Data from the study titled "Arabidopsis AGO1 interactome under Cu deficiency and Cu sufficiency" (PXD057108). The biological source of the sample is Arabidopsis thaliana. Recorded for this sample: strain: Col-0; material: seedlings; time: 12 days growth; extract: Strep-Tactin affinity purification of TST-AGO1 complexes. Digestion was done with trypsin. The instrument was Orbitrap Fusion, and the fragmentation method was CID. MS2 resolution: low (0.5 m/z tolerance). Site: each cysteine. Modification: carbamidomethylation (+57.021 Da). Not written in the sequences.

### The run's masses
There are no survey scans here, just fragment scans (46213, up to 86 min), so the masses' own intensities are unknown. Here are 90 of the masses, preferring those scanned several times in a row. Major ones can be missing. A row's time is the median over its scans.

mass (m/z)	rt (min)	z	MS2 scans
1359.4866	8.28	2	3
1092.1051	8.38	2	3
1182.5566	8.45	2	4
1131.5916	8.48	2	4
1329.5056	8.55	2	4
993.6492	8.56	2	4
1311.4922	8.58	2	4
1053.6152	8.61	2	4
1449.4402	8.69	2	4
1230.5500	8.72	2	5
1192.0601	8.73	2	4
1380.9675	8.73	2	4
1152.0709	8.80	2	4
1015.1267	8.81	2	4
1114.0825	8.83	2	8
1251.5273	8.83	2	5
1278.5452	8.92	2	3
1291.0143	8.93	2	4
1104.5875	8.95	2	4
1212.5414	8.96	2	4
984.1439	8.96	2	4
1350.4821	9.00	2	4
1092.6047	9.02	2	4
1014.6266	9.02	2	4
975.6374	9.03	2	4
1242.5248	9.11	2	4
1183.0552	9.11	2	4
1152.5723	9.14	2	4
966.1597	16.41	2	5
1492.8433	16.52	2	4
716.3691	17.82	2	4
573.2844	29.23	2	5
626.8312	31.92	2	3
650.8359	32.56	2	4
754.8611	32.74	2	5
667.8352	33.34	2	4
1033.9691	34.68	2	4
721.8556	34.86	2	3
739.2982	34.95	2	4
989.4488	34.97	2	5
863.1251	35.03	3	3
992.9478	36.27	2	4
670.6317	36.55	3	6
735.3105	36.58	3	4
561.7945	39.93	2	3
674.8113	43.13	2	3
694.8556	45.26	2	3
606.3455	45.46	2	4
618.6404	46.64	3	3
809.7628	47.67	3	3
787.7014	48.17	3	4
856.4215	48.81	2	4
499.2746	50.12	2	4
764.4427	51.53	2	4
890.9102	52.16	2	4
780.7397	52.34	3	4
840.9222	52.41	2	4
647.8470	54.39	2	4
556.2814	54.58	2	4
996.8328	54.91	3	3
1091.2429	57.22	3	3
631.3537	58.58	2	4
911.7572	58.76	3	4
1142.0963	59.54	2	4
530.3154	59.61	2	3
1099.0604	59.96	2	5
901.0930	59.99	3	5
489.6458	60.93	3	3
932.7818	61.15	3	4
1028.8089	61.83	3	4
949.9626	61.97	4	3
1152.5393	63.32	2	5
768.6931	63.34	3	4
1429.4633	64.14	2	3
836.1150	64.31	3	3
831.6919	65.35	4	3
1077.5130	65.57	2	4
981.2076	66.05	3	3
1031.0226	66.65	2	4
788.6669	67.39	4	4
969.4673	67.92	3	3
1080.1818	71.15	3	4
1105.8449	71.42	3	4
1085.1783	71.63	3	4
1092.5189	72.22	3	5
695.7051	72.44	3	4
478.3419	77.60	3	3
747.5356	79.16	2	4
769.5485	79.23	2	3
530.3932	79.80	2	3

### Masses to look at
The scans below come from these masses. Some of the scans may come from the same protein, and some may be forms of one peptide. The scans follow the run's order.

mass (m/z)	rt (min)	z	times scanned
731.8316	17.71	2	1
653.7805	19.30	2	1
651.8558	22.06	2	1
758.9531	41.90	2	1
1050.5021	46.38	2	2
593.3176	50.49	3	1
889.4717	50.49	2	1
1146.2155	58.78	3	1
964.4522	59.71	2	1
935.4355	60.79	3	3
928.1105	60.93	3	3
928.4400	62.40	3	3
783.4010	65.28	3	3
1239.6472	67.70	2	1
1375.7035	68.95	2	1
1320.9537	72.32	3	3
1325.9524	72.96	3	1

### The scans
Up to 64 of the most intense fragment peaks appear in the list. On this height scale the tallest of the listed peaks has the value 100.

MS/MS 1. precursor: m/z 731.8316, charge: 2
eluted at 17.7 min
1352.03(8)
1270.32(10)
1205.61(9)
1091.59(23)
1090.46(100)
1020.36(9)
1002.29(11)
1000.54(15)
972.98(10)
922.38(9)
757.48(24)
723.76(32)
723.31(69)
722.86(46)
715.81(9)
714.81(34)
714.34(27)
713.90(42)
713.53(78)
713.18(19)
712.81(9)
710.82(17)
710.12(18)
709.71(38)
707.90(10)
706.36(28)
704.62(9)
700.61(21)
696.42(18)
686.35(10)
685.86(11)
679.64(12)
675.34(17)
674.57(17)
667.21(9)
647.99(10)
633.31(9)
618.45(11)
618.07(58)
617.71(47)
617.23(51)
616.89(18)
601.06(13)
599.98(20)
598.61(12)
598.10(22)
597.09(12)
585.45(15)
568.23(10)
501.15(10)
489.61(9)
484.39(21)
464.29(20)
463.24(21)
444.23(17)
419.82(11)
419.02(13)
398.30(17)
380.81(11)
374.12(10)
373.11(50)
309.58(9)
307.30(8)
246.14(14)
Best candidate: RTDAPSEGGEGSGSR (prob. 0.99)
Peak annotations: [(463.24, "y5+"), (706.36, "y8+ +GGE"), (922.38, "y10+ +SE"), (1090.46, "y12+ +AP"), (1205.61, "y13+ +D"), (373.11, "b3+ +RTD"), (444.23, "b4+ +A"), (757.48, "b7+ +PSE"), (1000.54, "b10+ +GGE"), (723.31, "prec-H2O++"), (374.12, "b3+ 13C"), (1091.59, "y12+ 13C")]

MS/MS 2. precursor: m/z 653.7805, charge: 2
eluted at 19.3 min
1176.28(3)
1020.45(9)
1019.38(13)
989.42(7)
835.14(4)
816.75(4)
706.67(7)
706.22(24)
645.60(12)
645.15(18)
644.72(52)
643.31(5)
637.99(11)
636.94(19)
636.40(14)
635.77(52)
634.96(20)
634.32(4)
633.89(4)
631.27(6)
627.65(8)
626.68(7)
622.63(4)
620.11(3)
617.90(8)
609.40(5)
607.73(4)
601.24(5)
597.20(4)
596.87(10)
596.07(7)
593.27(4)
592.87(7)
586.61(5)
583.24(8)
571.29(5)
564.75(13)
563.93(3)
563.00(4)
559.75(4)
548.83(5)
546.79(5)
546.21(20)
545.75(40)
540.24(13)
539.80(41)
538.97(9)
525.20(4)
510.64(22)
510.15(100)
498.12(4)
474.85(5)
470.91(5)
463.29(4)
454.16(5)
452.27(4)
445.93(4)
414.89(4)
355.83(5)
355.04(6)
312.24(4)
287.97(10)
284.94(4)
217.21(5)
Against scan 1, this peptide measures about 156.10 Da lighter. Shared peaks include that scan's y5+ and y8+. Moved by the same mass: scan 1's b3+ to 217.21 (b2+ here), b4+ to 287.97 (b3+ here), b7+ to 601.24 (b6+ here).
Best candidate: TDAPSEGGEGSGSR (prob. 0.90)
Peak annotations: [(463.29, "y5+"), (706.22, "y8+ +GGE"), (835.14, "y9+ +E"), (1019.38, "y11+ +PS"), (510.15, "y11++"), (545.75, "y12++ +A"), (217.21, "b2+ +TD"), (287.97, "b3+ +A"), (601.24, "b6+ +PSE"), (631.27, "y7-H2O+"), (454.16, "b5-H2O+"), (583.24, "b6-H2O+"), (644.72, "prec-H2O++"), (1020.45, "y11+ 13C")]

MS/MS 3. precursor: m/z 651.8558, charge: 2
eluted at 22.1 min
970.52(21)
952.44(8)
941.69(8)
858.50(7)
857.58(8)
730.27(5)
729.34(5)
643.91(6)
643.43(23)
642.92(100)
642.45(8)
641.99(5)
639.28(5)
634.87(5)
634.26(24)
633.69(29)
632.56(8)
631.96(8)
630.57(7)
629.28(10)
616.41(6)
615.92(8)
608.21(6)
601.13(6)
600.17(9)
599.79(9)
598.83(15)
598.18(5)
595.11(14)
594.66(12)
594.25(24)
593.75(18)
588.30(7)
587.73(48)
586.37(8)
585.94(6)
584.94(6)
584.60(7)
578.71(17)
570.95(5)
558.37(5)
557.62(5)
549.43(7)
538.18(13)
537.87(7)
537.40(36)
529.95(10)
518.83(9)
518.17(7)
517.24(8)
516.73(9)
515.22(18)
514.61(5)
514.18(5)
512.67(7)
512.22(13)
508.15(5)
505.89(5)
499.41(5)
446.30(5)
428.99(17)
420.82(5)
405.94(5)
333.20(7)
Best candidate: NTIRDEKIGEK (prob. 0.99)
Peak annotations: [(333.20, "y3+ +GEK"), (446.30, "y4+ +I"), (600.17, "b5+"), (729.34, "b6+ +E"), (857.58, "b7+ +K"), (970.52, "b8+ +I"), (952.44, "b8-H2O+"), (642.92, "prec-H2O++")]

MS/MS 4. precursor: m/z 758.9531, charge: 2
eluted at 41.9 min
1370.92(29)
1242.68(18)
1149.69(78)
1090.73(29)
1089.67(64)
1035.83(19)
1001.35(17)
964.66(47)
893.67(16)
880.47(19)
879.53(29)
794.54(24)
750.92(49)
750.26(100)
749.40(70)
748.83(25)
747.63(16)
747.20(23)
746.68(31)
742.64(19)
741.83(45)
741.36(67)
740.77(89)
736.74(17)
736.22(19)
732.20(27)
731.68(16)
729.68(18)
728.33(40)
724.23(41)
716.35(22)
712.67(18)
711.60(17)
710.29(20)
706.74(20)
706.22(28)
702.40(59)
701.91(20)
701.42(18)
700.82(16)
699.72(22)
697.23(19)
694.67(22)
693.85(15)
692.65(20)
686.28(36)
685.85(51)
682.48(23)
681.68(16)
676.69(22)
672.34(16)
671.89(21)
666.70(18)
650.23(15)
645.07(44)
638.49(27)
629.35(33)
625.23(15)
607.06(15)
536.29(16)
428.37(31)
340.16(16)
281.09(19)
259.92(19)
Best candidate: GPNVNAAVRPLPALK (prob. 0.99)
Peak annotations: [(428.37, "y4+"), (638.49, "y6+ +PL"), (794.54, "y7+ +R"), (893.67, "y8+ +V"), (964.66, "y9+ +A"), (1035.83, "y10+ +A"), (1149.69, "y11+ +N"), (625.23, "y12++ +V"), (879.53, "b9+"), (1089.67, "b11+ +PL"), (629.35, "b13++ +PA"), (1370.92, "b14+ +L"), (685.85, "b14++"), (536.29, "b6-NH3+"), (340.16, "a4+"), (750.26, "prec-H2O++"), (880.47, "b9+ 13C"), (1090.73, "b11+ 13C")]

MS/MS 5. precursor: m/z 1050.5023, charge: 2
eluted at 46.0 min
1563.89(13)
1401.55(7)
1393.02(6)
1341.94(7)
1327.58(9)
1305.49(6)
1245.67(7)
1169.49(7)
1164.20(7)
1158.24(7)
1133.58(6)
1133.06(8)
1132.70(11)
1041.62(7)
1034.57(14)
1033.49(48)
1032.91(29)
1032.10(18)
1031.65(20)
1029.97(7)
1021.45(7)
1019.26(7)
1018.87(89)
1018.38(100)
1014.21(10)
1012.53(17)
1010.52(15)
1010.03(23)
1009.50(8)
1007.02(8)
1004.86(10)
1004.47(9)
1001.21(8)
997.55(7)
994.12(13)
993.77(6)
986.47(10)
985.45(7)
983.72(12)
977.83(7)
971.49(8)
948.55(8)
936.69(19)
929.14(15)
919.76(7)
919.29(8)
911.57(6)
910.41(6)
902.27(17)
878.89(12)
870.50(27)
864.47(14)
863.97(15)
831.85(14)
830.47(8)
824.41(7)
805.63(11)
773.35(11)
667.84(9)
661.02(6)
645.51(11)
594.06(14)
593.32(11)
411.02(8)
Best candidate: LMEYGNM[Oxidation]LVMEQENVKR (prob. 0.98)
Peak annotations: [(645.51, "y5+"), (773.35, "y6+ +Q"), (902.27, "y7+ +E"), (1033.49, "y8+ +M"), (1132.70, "y9+ +V"), (1245.67, "y10+ +L"), (1563.89, "y13+ +GNM[Oxidation]"), (863.97, "y14++ +Y"), (994.12, "y16++ +ME"), (594.06, "b5+"), (1327.58, "b11+"), (1041.62, "prec-H2O++"), (1034.57, "y8+ 13C")]

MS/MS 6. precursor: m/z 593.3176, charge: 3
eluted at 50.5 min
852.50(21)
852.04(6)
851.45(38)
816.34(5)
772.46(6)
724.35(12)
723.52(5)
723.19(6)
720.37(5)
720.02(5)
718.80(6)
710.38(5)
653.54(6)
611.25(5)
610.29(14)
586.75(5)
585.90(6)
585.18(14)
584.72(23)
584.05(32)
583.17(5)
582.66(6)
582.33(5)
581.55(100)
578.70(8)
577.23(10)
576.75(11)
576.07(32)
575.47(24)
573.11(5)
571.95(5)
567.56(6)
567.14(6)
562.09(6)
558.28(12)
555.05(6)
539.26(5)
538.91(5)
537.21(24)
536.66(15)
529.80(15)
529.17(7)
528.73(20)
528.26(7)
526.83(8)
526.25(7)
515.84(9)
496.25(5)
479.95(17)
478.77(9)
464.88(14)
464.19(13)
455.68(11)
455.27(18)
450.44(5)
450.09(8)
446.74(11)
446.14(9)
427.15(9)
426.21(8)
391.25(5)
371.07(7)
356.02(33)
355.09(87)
Best candidate: EKDILQTVQLNDYAK (prob. 0.90)
Peak annotations: [(496.25, "y4+"), (610.29, "y5+ +N"), (851.45, "y7+ +QL"), (426.21, "y7++"), (526.25, "y9++ +TV"), (464.19, "b8++"), (528.73, "b9++ +Q"), (584.72, "b10++ +L"), (355.09, "b3-H2O+"), (710.38, "b6-NH3+"), (455.27, "b8-H2O++"), (576.07, "b10-H2O++"), (611.25, "y5+ 13C")]

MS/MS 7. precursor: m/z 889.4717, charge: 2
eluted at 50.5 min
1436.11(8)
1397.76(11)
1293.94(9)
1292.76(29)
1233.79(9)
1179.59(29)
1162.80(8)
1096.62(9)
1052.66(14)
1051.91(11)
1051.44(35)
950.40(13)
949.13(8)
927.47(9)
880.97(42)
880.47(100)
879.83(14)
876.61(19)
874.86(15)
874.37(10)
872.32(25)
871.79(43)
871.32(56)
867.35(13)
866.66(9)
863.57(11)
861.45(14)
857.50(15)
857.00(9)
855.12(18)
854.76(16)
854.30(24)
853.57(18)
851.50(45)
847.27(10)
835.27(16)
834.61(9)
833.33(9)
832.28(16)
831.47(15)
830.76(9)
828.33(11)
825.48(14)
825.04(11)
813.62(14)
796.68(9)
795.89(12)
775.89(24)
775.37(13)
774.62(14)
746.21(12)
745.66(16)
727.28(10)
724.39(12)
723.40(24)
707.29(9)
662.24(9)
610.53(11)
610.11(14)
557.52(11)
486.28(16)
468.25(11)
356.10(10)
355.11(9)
Best candidate: EKDILQTVQLNDYAK (prob. 0.99)
Peak annotations: [(723.40, "y6+"), (851.50, "y7+ +Q"), (950.40, "y8+ +V"), (1051.44, "y9+ +T"), (1179.59, "y10+ +Q"), (1292.76, "y11+ +L"), (825.04, "y14++ +KDI"), (486.28, "b4+"), (727.28, "b6+ +LQ"), (828.33, "b7+ +T"), (927.47, "b8+ +V"), (1397.76, "b12+"), (355.11, "b3-H2O+"), (356.10, "b3-NH3+"), (468.25, "b4-H2O+"), (880.47, "prec-H2O++"), (724.39, "y6+ 13C"), (1293.94, "y11+ 13C")]

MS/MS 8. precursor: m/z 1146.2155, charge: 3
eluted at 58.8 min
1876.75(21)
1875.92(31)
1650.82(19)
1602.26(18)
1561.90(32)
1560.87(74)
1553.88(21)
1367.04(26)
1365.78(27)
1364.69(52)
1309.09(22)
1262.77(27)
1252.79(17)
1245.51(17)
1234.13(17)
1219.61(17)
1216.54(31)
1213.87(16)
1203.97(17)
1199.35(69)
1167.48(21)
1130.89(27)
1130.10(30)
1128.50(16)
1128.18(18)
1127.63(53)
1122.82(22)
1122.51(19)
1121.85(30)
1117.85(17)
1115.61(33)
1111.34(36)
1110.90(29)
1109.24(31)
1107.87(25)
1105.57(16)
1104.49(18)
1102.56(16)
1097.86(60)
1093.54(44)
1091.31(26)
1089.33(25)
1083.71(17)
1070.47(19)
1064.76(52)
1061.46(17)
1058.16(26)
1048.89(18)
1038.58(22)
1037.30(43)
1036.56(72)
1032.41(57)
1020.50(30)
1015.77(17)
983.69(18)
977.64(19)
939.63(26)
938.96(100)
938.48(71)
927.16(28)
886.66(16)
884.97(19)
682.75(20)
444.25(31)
Best candidate: GTFYGKGAQQVNLPVPEGCTDPVAENFDPTAR with an M+1 precursor (prob. 0.80)
Peak annotations: [(444.25, "y4+"), (1020.50, "y9+"), (1216.54, "y11+ +PV"), (1875.92, "y17+"), (938.48, "y17++"), (1036.56, "y19++ +PV"), (1199.35, "y22++ +VNL"), (1038.58, "b10+"), (1364.69, "b13+ +VNL"), (1560.87, "b15+ +PV"), (1110.90, "b21++"), (1309.09, "b25++"), (1102.56, "y10-NH3+"), (884.97, "b17-H2O++"), (1561.90, "b15+ 13C"), (1876.75, "y17+ 13C")]

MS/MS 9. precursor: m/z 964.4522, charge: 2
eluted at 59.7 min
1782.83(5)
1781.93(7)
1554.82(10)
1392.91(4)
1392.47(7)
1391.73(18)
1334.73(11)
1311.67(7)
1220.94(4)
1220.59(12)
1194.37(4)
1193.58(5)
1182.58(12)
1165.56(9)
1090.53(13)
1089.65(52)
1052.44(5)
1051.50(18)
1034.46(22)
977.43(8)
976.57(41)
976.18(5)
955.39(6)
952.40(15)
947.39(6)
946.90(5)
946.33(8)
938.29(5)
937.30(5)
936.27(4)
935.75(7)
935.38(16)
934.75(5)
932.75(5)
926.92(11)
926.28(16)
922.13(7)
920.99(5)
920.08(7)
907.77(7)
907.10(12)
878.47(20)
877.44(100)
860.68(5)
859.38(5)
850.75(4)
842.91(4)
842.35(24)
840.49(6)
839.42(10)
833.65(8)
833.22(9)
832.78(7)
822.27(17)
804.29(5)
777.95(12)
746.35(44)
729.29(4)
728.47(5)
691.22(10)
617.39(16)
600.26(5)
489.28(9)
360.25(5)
Best candidate: LMEYGNMLVMEQENVK (prob. 0.99)
Peak annotations: [(360.25, "y3+ +NVK"), (489.28, "y4+ +E"), (617.39, "y5+ +Q"), (746.35, "y6+ +E"), (877.44, "y7+ +M"), (976.57, "y8+ +V"), (1089.65, "y9+ +L"), (1220.59, "y10+ +M"), (1334.73, "y11+ +N"), (1391.73, "y12+ +G"), (1554.82, "y13+ +Y"), (777.95, "y13++"), (842.35, "y14++ +E"), (839.42, "b7+"), (952.40, "b8+ +L"), (1051.50, "b9+ +V"), (1182.58, "b10+ +M"), (1311.67, "b11+ +E"), (1781.93, "b15+"), (728.47, "y6-H2O+"), (859.38, "y7-H2O+"), (833.65, "y14-H2O++"), (691.22, "b6-NH3+"), (822.27, "b7-NH3+"), (935.38, "b8-NH3+"), (1034.46, "b9-NH3+"), (1165.56, "b10-NH3+"), (840.49, "b7+ 13C"), (878.47, "y7+ 13C"), (977.43, "y8+ 13C"), (1052.44, "b9+ 13C"), (1090.53, "y9+ 13C"), (1782.83, "b15+ 13C")]

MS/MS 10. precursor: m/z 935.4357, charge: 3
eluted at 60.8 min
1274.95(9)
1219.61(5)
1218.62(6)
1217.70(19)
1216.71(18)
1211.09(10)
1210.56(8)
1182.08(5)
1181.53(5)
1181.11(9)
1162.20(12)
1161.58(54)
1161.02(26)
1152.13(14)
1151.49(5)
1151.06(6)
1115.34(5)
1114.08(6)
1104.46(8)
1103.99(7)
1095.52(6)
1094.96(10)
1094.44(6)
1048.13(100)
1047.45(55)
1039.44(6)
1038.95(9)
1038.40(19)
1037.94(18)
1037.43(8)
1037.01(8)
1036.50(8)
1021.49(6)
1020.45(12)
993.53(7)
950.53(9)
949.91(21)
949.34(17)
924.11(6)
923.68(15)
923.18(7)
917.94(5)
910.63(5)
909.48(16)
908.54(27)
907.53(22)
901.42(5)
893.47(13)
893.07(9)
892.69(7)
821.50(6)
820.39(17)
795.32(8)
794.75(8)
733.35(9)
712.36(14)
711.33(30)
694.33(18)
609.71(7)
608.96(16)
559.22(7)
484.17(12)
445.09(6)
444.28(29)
Best candidate: GAQQVNLPVPEGCTDPVAENFDPTAR with a sodium ion in place of a proton (+21.982 Da); the site is not settled (prob. 0.40)
Peak annotations: [(444.28, "y4+"), (559.22, "y5+ +D"), (820.39, "y7+ +NF"), (1020.45, "y9+ +AE"), (1216.71, "y11+ +PV"), (608.96, "y11++"), (1047.45, "y19++"), (1104.46, "y20++ +L"), (1161.02, "y21++ +N"), (1210.56, "y22++ +V"), (1274.95, "y23++ +Q"), (484.17, "b5+"), (711.33, "b7+ +NL"), (907.53, "b9+ +PV"), (795.32, "b15++"), (893.07, "b17++ +PV"), (1181.11, "b22++"), (1094.96, "y20-H2O++"), (1152.13, "y21-H2O++"), (694.33, "b7-NH3+"), (949.34, "y8+ or y17++"), (445.09, "y4+ 13C"), (712.36, "b7+ 13C"), (821.50, "y7+ 13C"), (1021.49, "y9+ 13C")]

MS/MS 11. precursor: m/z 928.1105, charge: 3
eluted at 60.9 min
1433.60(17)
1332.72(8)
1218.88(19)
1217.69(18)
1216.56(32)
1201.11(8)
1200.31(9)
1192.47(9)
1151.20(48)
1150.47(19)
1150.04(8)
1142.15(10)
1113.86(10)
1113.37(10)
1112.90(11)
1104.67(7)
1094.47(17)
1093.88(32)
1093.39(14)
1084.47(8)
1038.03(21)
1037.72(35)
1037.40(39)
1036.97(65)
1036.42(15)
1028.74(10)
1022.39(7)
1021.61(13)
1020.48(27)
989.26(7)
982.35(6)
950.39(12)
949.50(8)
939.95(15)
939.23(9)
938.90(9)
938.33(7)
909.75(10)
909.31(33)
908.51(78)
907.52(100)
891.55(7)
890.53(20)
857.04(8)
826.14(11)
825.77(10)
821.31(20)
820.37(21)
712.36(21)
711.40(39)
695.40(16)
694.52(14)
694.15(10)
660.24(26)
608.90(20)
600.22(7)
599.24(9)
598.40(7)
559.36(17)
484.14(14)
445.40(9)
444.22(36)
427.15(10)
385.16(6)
Best candidate: GAQQVNLPVPEGCTDPVAENFDPTAR (prob. 0.90)
Peak annotations: [(444.22, "y4+"), (559.36, "y5+ +D"), (820.37, "y7+ +NF"), (949.50, "y8+ +E"), (1020.48, "y9+ +A"), (1216.56, "y11+ +PV"), (608.90, "y11++"), (825.77, "y15++"), (938.90, "y17++ +PE"), (1036.42, "y19++ +PV"), (1093.39, "y20++ +L"), (1150.47, "y21++ +N"), (385.16, "b4+"), (484.14, "b5+ +V"), (598.40, "b6+ +N"), (711.40, "b7+ +L"), (907.52, "b9+ +PV"), (1218.88, "b23++"), (1332.72, "b13-H2O+"), (445.40, "y4+ 13C"), (712.36, "b7+ 13C"), (1021.61, "y9+ 13C"), (1217.69, "y11+ 13C")]

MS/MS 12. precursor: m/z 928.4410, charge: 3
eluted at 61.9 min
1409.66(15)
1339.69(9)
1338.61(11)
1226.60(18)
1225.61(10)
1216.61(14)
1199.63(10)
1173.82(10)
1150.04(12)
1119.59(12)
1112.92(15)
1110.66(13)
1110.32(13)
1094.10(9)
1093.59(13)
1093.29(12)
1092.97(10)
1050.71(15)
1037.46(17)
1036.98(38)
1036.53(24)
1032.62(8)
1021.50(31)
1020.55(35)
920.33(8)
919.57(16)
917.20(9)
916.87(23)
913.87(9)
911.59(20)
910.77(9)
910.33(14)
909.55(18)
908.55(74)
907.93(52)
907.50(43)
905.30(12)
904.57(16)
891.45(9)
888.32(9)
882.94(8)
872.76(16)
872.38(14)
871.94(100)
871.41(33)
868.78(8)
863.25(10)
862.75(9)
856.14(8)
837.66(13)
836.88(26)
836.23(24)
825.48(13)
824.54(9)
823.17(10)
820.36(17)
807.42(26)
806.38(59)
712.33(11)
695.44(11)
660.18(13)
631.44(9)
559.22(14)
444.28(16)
Best candidate: GAQQ[Deamidated]VNLPVPEGCTDPVAENFDPTAR (prob. 0.40) or GAQ[Deamidated]QVNLPVPEGCTDPVAENFDPTAR (prob. 0.35) or GAQQVN[Deamidated]LPVPEGCTDPVAENFDPTAR (prob. 0.05)
The doubt is over which residue is modified.
Peak annotations under the best match: [(444.28, "y4+"), (559.22, "y5+ +D"), (820.36, "y7+ +NF"), (1020.55, "y9+ +AE"), (1119.59, "y10+ +V"), (1216.61, "y11+ +P"), (825.48, "y15++"), (1036.53, "y19++"), (1093.29, "y20++ +L"), (1150.04, "y21++ +N"), (712.33, "b7+"), (908.55, "b9+ +PV"), (695.44, "b7-NH3+"), (891.45, "b9-NH3+"), (1199.63, "y22++ or y11-NH3+"), (909.55, "b9+ 13C")]

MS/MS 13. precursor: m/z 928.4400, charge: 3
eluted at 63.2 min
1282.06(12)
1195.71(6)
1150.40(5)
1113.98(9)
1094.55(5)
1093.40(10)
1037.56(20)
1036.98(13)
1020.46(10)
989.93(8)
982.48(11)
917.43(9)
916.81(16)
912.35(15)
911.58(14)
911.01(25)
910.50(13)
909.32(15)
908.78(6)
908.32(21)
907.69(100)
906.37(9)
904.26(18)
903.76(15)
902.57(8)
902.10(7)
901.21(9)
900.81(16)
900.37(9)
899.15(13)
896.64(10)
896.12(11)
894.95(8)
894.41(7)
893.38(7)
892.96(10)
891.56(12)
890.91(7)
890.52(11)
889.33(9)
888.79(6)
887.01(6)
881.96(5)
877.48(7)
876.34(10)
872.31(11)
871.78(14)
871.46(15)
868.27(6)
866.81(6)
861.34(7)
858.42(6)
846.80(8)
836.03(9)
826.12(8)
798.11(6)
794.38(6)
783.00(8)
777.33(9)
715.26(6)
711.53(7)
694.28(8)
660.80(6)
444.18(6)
Relative to scan 11, this peptide measures about 0.99 Da heavier. Recurring here: that scan's b7+, b9+, y4+, y15++, y20++ and y21++.
Best candidate: GAQQVNLPVPEGCTDPVAEN[Deamidated]FDPTAR (prob. 0.55)
Peak annotations: [(444.18, "y4+"), (826.12, "y15++"), (1036.98, "y19++"), (1093.40, "y20++ +L"), (1150.40, "y21++ +N"), (711.53, "b7+"), (907.69, "b9+ +PV"), (917.43, "b18++"), (694.28, "b7-NH3+"), (890.52, "y16++ or b9-NH3+")]

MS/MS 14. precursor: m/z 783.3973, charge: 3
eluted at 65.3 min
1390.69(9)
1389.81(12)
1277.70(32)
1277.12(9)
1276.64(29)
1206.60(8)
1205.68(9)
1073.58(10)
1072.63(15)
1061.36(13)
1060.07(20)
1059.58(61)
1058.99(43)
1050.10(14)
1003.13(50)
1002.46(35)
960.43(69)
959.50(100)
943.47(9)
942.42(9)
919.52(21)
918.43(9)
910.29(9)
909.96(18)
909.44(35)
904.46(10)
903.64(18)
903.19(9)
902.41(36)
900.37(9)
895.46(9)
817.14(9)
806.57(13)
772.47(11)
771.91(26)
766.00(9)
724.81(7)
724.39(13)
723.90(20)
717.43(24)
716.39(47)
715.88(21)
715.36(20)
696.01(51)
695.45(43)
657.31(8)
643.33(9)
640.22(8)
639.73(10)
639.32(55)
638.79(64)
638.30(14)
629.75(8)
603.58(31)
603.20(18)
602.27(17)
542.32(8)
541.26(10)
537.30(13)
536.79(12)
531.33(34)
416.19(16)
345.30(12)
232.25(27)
Best candidate: VQ[Deamidated]LAETYLSQAALGDANADAIGR (prob. 0.80) or VQLAETYLSQ[Deamidated]AALGDANADAIGR (prob. 0.05)
The doubt is over which residue is modified.
Peak annotations under the best match: [(232.25, "y2+ +GR"), (345.30, "y3+ +I"), (416.19, "y4+ +A"), (531.33, "y5+ +D"), (602.27, "y6+ +A"), (716.39, "y7+ +N"), (902.41, "y9+ +DA"), (959.50, "y10+ +G"), (1072.63, "y11+ +L"), (536.79, "y11++"), (771.91, "y16++"), (643.33, "b6+"), (806.57, "b7+ +Y"), (919.52, "b8+ +L"), (1205.68, "b11+ +SQA"), (603.58, "b11++"), (1276.64, "b12+ +A"), (638.79, "b12++"), (1389.81, "b13+ +L"), (695.45, "b13++"), (723.90, "b14++ +G"), (817.14, "b16++ +DA"), (909.44, "b18++ +NA"), (1002.46, "b20++ +DA"), (1058.99, "b21++ +I"), (942.42, "y10-NH3+"), (1050.10, "b21-H2O++"), (717.43, "y7+ 13C"), (960.43, "y10+ 13C"), (1073.58, "y11+ 13C"), (1206.60, "b11+ 13C"), (1390.69, "b13+ 13C")]

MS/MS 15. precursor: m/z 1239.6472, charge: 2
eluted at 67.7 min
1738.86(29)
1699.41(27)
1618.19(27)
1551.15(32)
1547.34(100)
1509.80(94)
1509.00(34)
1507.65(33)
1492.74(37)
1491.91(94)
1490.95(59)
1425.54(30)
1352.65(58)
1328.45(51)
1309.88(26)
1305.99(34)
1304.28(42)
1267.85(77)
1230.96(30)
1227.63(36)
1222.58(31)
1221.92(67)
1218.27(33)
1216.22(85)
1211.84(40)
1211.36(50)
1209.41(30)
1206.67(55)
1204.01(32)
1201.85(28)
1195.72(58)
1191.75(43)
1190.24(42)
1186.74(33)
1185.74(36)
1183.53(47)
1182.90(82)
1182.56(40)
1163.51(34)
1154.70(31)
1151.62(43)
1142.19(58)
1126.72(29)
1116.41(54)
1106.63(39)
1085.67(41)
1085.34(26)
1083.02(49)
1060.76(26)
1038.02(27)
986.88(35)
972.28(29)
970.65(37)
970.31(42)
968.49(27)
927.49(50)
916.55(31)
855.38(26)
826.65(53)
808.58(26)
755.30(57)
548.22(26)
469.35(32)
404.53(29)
Best candidate: VPIICTGNDFSTLYAPLIRDGR (prob. 0.90)
Peak annotations: [(826.65, "y7+"), (1060.76, "y9+ +YA"), (1509.00, "y13+"), (1085.34, "y19++"), (1190.24, "y21++ +PI"), (855.38, "b8+"), (970.31, "b9+ +D"), (808.58, "y7-H2O+"), (1230.96, "prec-H2O++")]

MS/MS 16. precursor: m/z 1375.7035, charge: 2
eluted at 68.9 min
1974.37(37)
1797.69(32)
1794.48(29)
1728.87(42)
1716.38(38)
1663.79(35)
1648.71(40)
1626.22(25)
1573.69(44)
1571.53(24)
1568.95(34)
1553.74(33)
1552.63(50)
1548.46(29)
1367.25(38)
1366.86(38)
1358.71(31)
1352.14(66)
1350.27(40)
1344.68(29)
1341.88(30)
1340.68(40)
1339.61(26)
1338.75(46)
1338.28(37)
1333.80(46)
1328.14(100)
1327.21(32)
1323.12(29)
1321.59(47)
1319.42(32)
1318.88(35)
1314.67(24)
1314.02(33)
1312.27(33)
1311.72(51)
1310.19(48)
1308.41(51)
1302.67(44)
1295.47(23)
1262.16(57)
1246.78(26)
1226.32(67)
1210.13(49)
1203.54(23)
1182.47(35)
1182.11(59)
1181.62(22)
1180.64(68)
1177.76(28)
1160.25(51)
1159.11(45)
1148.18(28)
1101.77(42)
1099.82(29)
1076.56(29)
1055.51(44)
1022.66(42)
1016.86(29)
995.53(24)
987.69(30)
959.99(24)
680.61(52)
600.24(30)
Best candidate: EENARVPIICTGN[Deamidated]DFSTLYAPLIR (prob. 0.55) or EENARVPIICTGNDFSTLYAPLIR with an M+1 precursor (prob. 0.10)
The 1 Da shift has two readings: isotope or deamidation.
Peak annotations under the best match: [(1180.64, "y10+"), (1568.95, "y14+"), (1728.87, "y15+ +C"), (1246.78, "y22++"), (600.24, "b5+"), (1022.66, "b9+"), (1182.47, "b10+ +C"), (1340.68, "b12+ +TG"), (1366.86, "prec-H2O++"), (1181.62, "y10+ 13C")]

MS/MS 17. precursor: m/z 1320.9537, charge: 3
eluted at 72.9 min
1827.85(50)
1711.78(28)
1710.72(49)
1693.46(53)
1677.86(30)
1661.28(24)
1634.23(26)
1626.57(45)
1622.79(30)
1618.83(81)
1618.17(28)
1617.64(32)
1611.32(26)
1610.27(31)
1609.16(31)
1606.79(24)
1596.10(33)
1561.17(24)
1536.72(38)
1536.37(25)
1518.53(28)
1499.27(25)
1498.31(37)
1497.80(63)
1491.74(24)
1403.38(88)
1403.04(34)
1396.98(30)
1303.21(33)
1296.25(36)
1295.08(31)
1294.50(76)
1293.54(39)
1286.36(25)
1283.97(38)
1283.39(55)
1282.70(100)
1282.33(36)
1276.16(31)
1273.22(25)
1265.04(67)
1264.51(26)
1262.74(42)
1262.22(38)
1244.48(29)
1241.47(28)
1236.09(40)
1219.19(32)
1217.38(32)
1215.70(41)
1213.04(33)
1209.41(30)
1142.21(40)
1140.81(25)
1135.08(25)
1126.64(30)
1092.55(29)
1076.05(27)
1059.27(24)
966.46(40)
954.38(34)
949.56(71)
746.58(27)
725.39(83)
Best candidate: MGGTTQYTVNNQMVNATLMNIADNPTNVQLPGM[Oxidation]YNK with an M+1 precursor (prob. 0.75)
Peak annotations: [(725.39, "y6+"), (966.46, "y8+ +QL"), (1491.74, "y13+"), (746.58, "y13++"), (1606.79, "y14+ +D"), (1677.86, "y15+ +A"), (1396.98, "y25++"), (1561.17, "y28++ +VNN"), (1710.72, "b16+"), (1142.21, "b21++"), (1497.80, "b28++"), (1618.17, "b30++ +QL"), (1711.78, "b16+ 13C")]

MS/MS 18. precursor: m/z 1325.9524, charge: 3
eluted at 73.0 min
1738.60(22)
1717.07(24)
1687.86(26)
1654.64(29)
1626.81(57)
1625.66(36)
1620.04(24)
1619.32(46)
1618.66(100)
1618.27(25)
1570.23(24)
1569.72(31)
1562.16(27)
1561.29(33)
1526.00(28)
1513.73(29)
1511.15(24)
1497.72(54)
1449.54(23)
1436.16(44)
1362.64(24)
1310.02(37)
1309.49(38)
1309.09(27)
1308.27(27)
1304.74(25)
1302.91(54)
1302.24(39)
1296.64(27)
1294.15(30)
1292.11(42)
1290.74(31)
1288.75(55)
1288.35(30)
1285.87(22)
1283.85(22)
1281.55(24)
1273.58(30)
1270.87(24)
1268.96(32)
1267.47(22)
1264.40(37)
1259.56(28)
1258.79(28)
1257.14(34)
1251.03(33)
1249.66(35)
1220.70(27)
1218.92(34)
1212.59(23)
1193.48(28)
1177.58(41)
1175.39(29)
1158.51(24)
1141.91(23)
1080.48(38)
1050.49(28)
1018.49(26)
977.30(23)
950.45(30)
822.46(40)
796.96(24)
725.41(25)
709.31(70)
Best candidate: M[Oxidation]GGTTQYTVNNQMVNATLM[Oxidation]NIADNPTNVQLPGMYNK (prob. 0.25) or MGGTTQYTVNNQM[Oxidation]VNATLM[Oxidation]NIADNPTNVQLPGMYNK (prob. 0.25) or M[Oxidation]GGTTQYTVNNQM[Oxidation]VNATLMNIADNPTNVQLPGMYNK (prob. 0.10)
The doubt is over which residue is modified.
Peak annotations under the best match: [(709.31, "y6+"), (822.46, "y7+ +L"), (950.45, "y8+ +Q"), (1264.40, "y11+ +TNV"), (1018.49, "y18++"), (1267.47, "y23++"), (1511.15, "y27++"), (1158.51, "b21++"), (1193.48, "b22++ +A"), (1251.03, "b23++ +D"), (1308.27, "b24++ +N"), (1258.79, "y23-H2O++"), (1513.73, "b28++ or a14+")]

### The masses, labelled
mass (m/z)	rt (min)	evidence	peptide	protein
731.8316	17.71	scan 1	RTDAPSEGGEGSGSR	AGO1
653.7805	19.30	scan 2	TDAPSEGGEGSGSR	AGO1
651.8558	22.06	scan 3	NTIRDEKIGEK	HSP70-3 (or a close relative)
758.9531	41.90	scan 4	GPNVNAAVRPLPALK	AGO1
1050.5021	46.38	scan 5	LMEYGNM[Oxidation]LVMEQENVKR	RCA
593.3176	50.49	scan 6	EKDILQTVQLNDYAK	AGO1
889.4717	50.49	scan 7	EKDILQTVQLNDYAK	AGO1
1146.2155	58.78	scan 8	GTFYGKGAQQVNLPVPEGCTDPVAENFDPTAR with an M+1 precursor (uncertain)	RCA, if the peptide is right
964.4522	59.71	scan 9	LMEYGNMLVMEQENVK	RCA
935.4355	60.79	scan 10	GAQQVNLPVPEGCTDPVAENFDPTAR with a sodium ion in place of a proton (+21.982 Da) (unlocalised) (only a guess)	RCA, if the peptide is right
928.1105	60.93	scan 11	GAQQVNLPVPEGCTDPVAENFDPTAR	RCA
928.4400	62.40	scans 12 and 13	GAQQVNLPVPEGCTDPVAEN[Deamidated]FDPTAR (uncertain)	RCA, if the peptide is right
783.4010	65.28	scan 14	VQ[Deamidated]LAETYLSQAALGDANADAIGR (site uncertain)	RCA
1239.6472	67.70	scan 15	VPIICTGNDFSTLYAPLIRDGR	RCA
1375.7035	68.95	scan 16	EENARVPIICTGN[Deamidated]DFSTLYAPLIR (uncertain)	RCA, if the peptide is right
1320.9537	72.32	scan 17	MGGTTQYTVNNQMVNATLMNIADNPTNVQLPGM[Oxidation]YNK with an M+1 precursor (uncertain)	RCA, if the peptide is right
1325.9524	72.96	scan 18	M[Oxidation]GGTTQYTVNNQMVNATLM[Oxidation]NIADNPTNVQLPGMYNK (only a guess)	RCA, if the peptide is right

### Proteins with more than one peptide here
- Scans 1, 2, 4, 6 and 7: 4 peptides of Protein argonaute 1 (AGO1, O04379). These scans cover residues 6-20, 529-543 and 1024-1038 of its 1048 residues.
- Scans 5, 9, 11, 12, 14 and 15: 5 peptides of Ribulose bisphosphate carboxylase/oxygenase activase, chloroplastic (RCA, P10896). These scans cover residues 278-299, 393-432 and 439-464 of its 474 residues. Scans 8, 10, 13, 16, 17 and 18 may belong here too.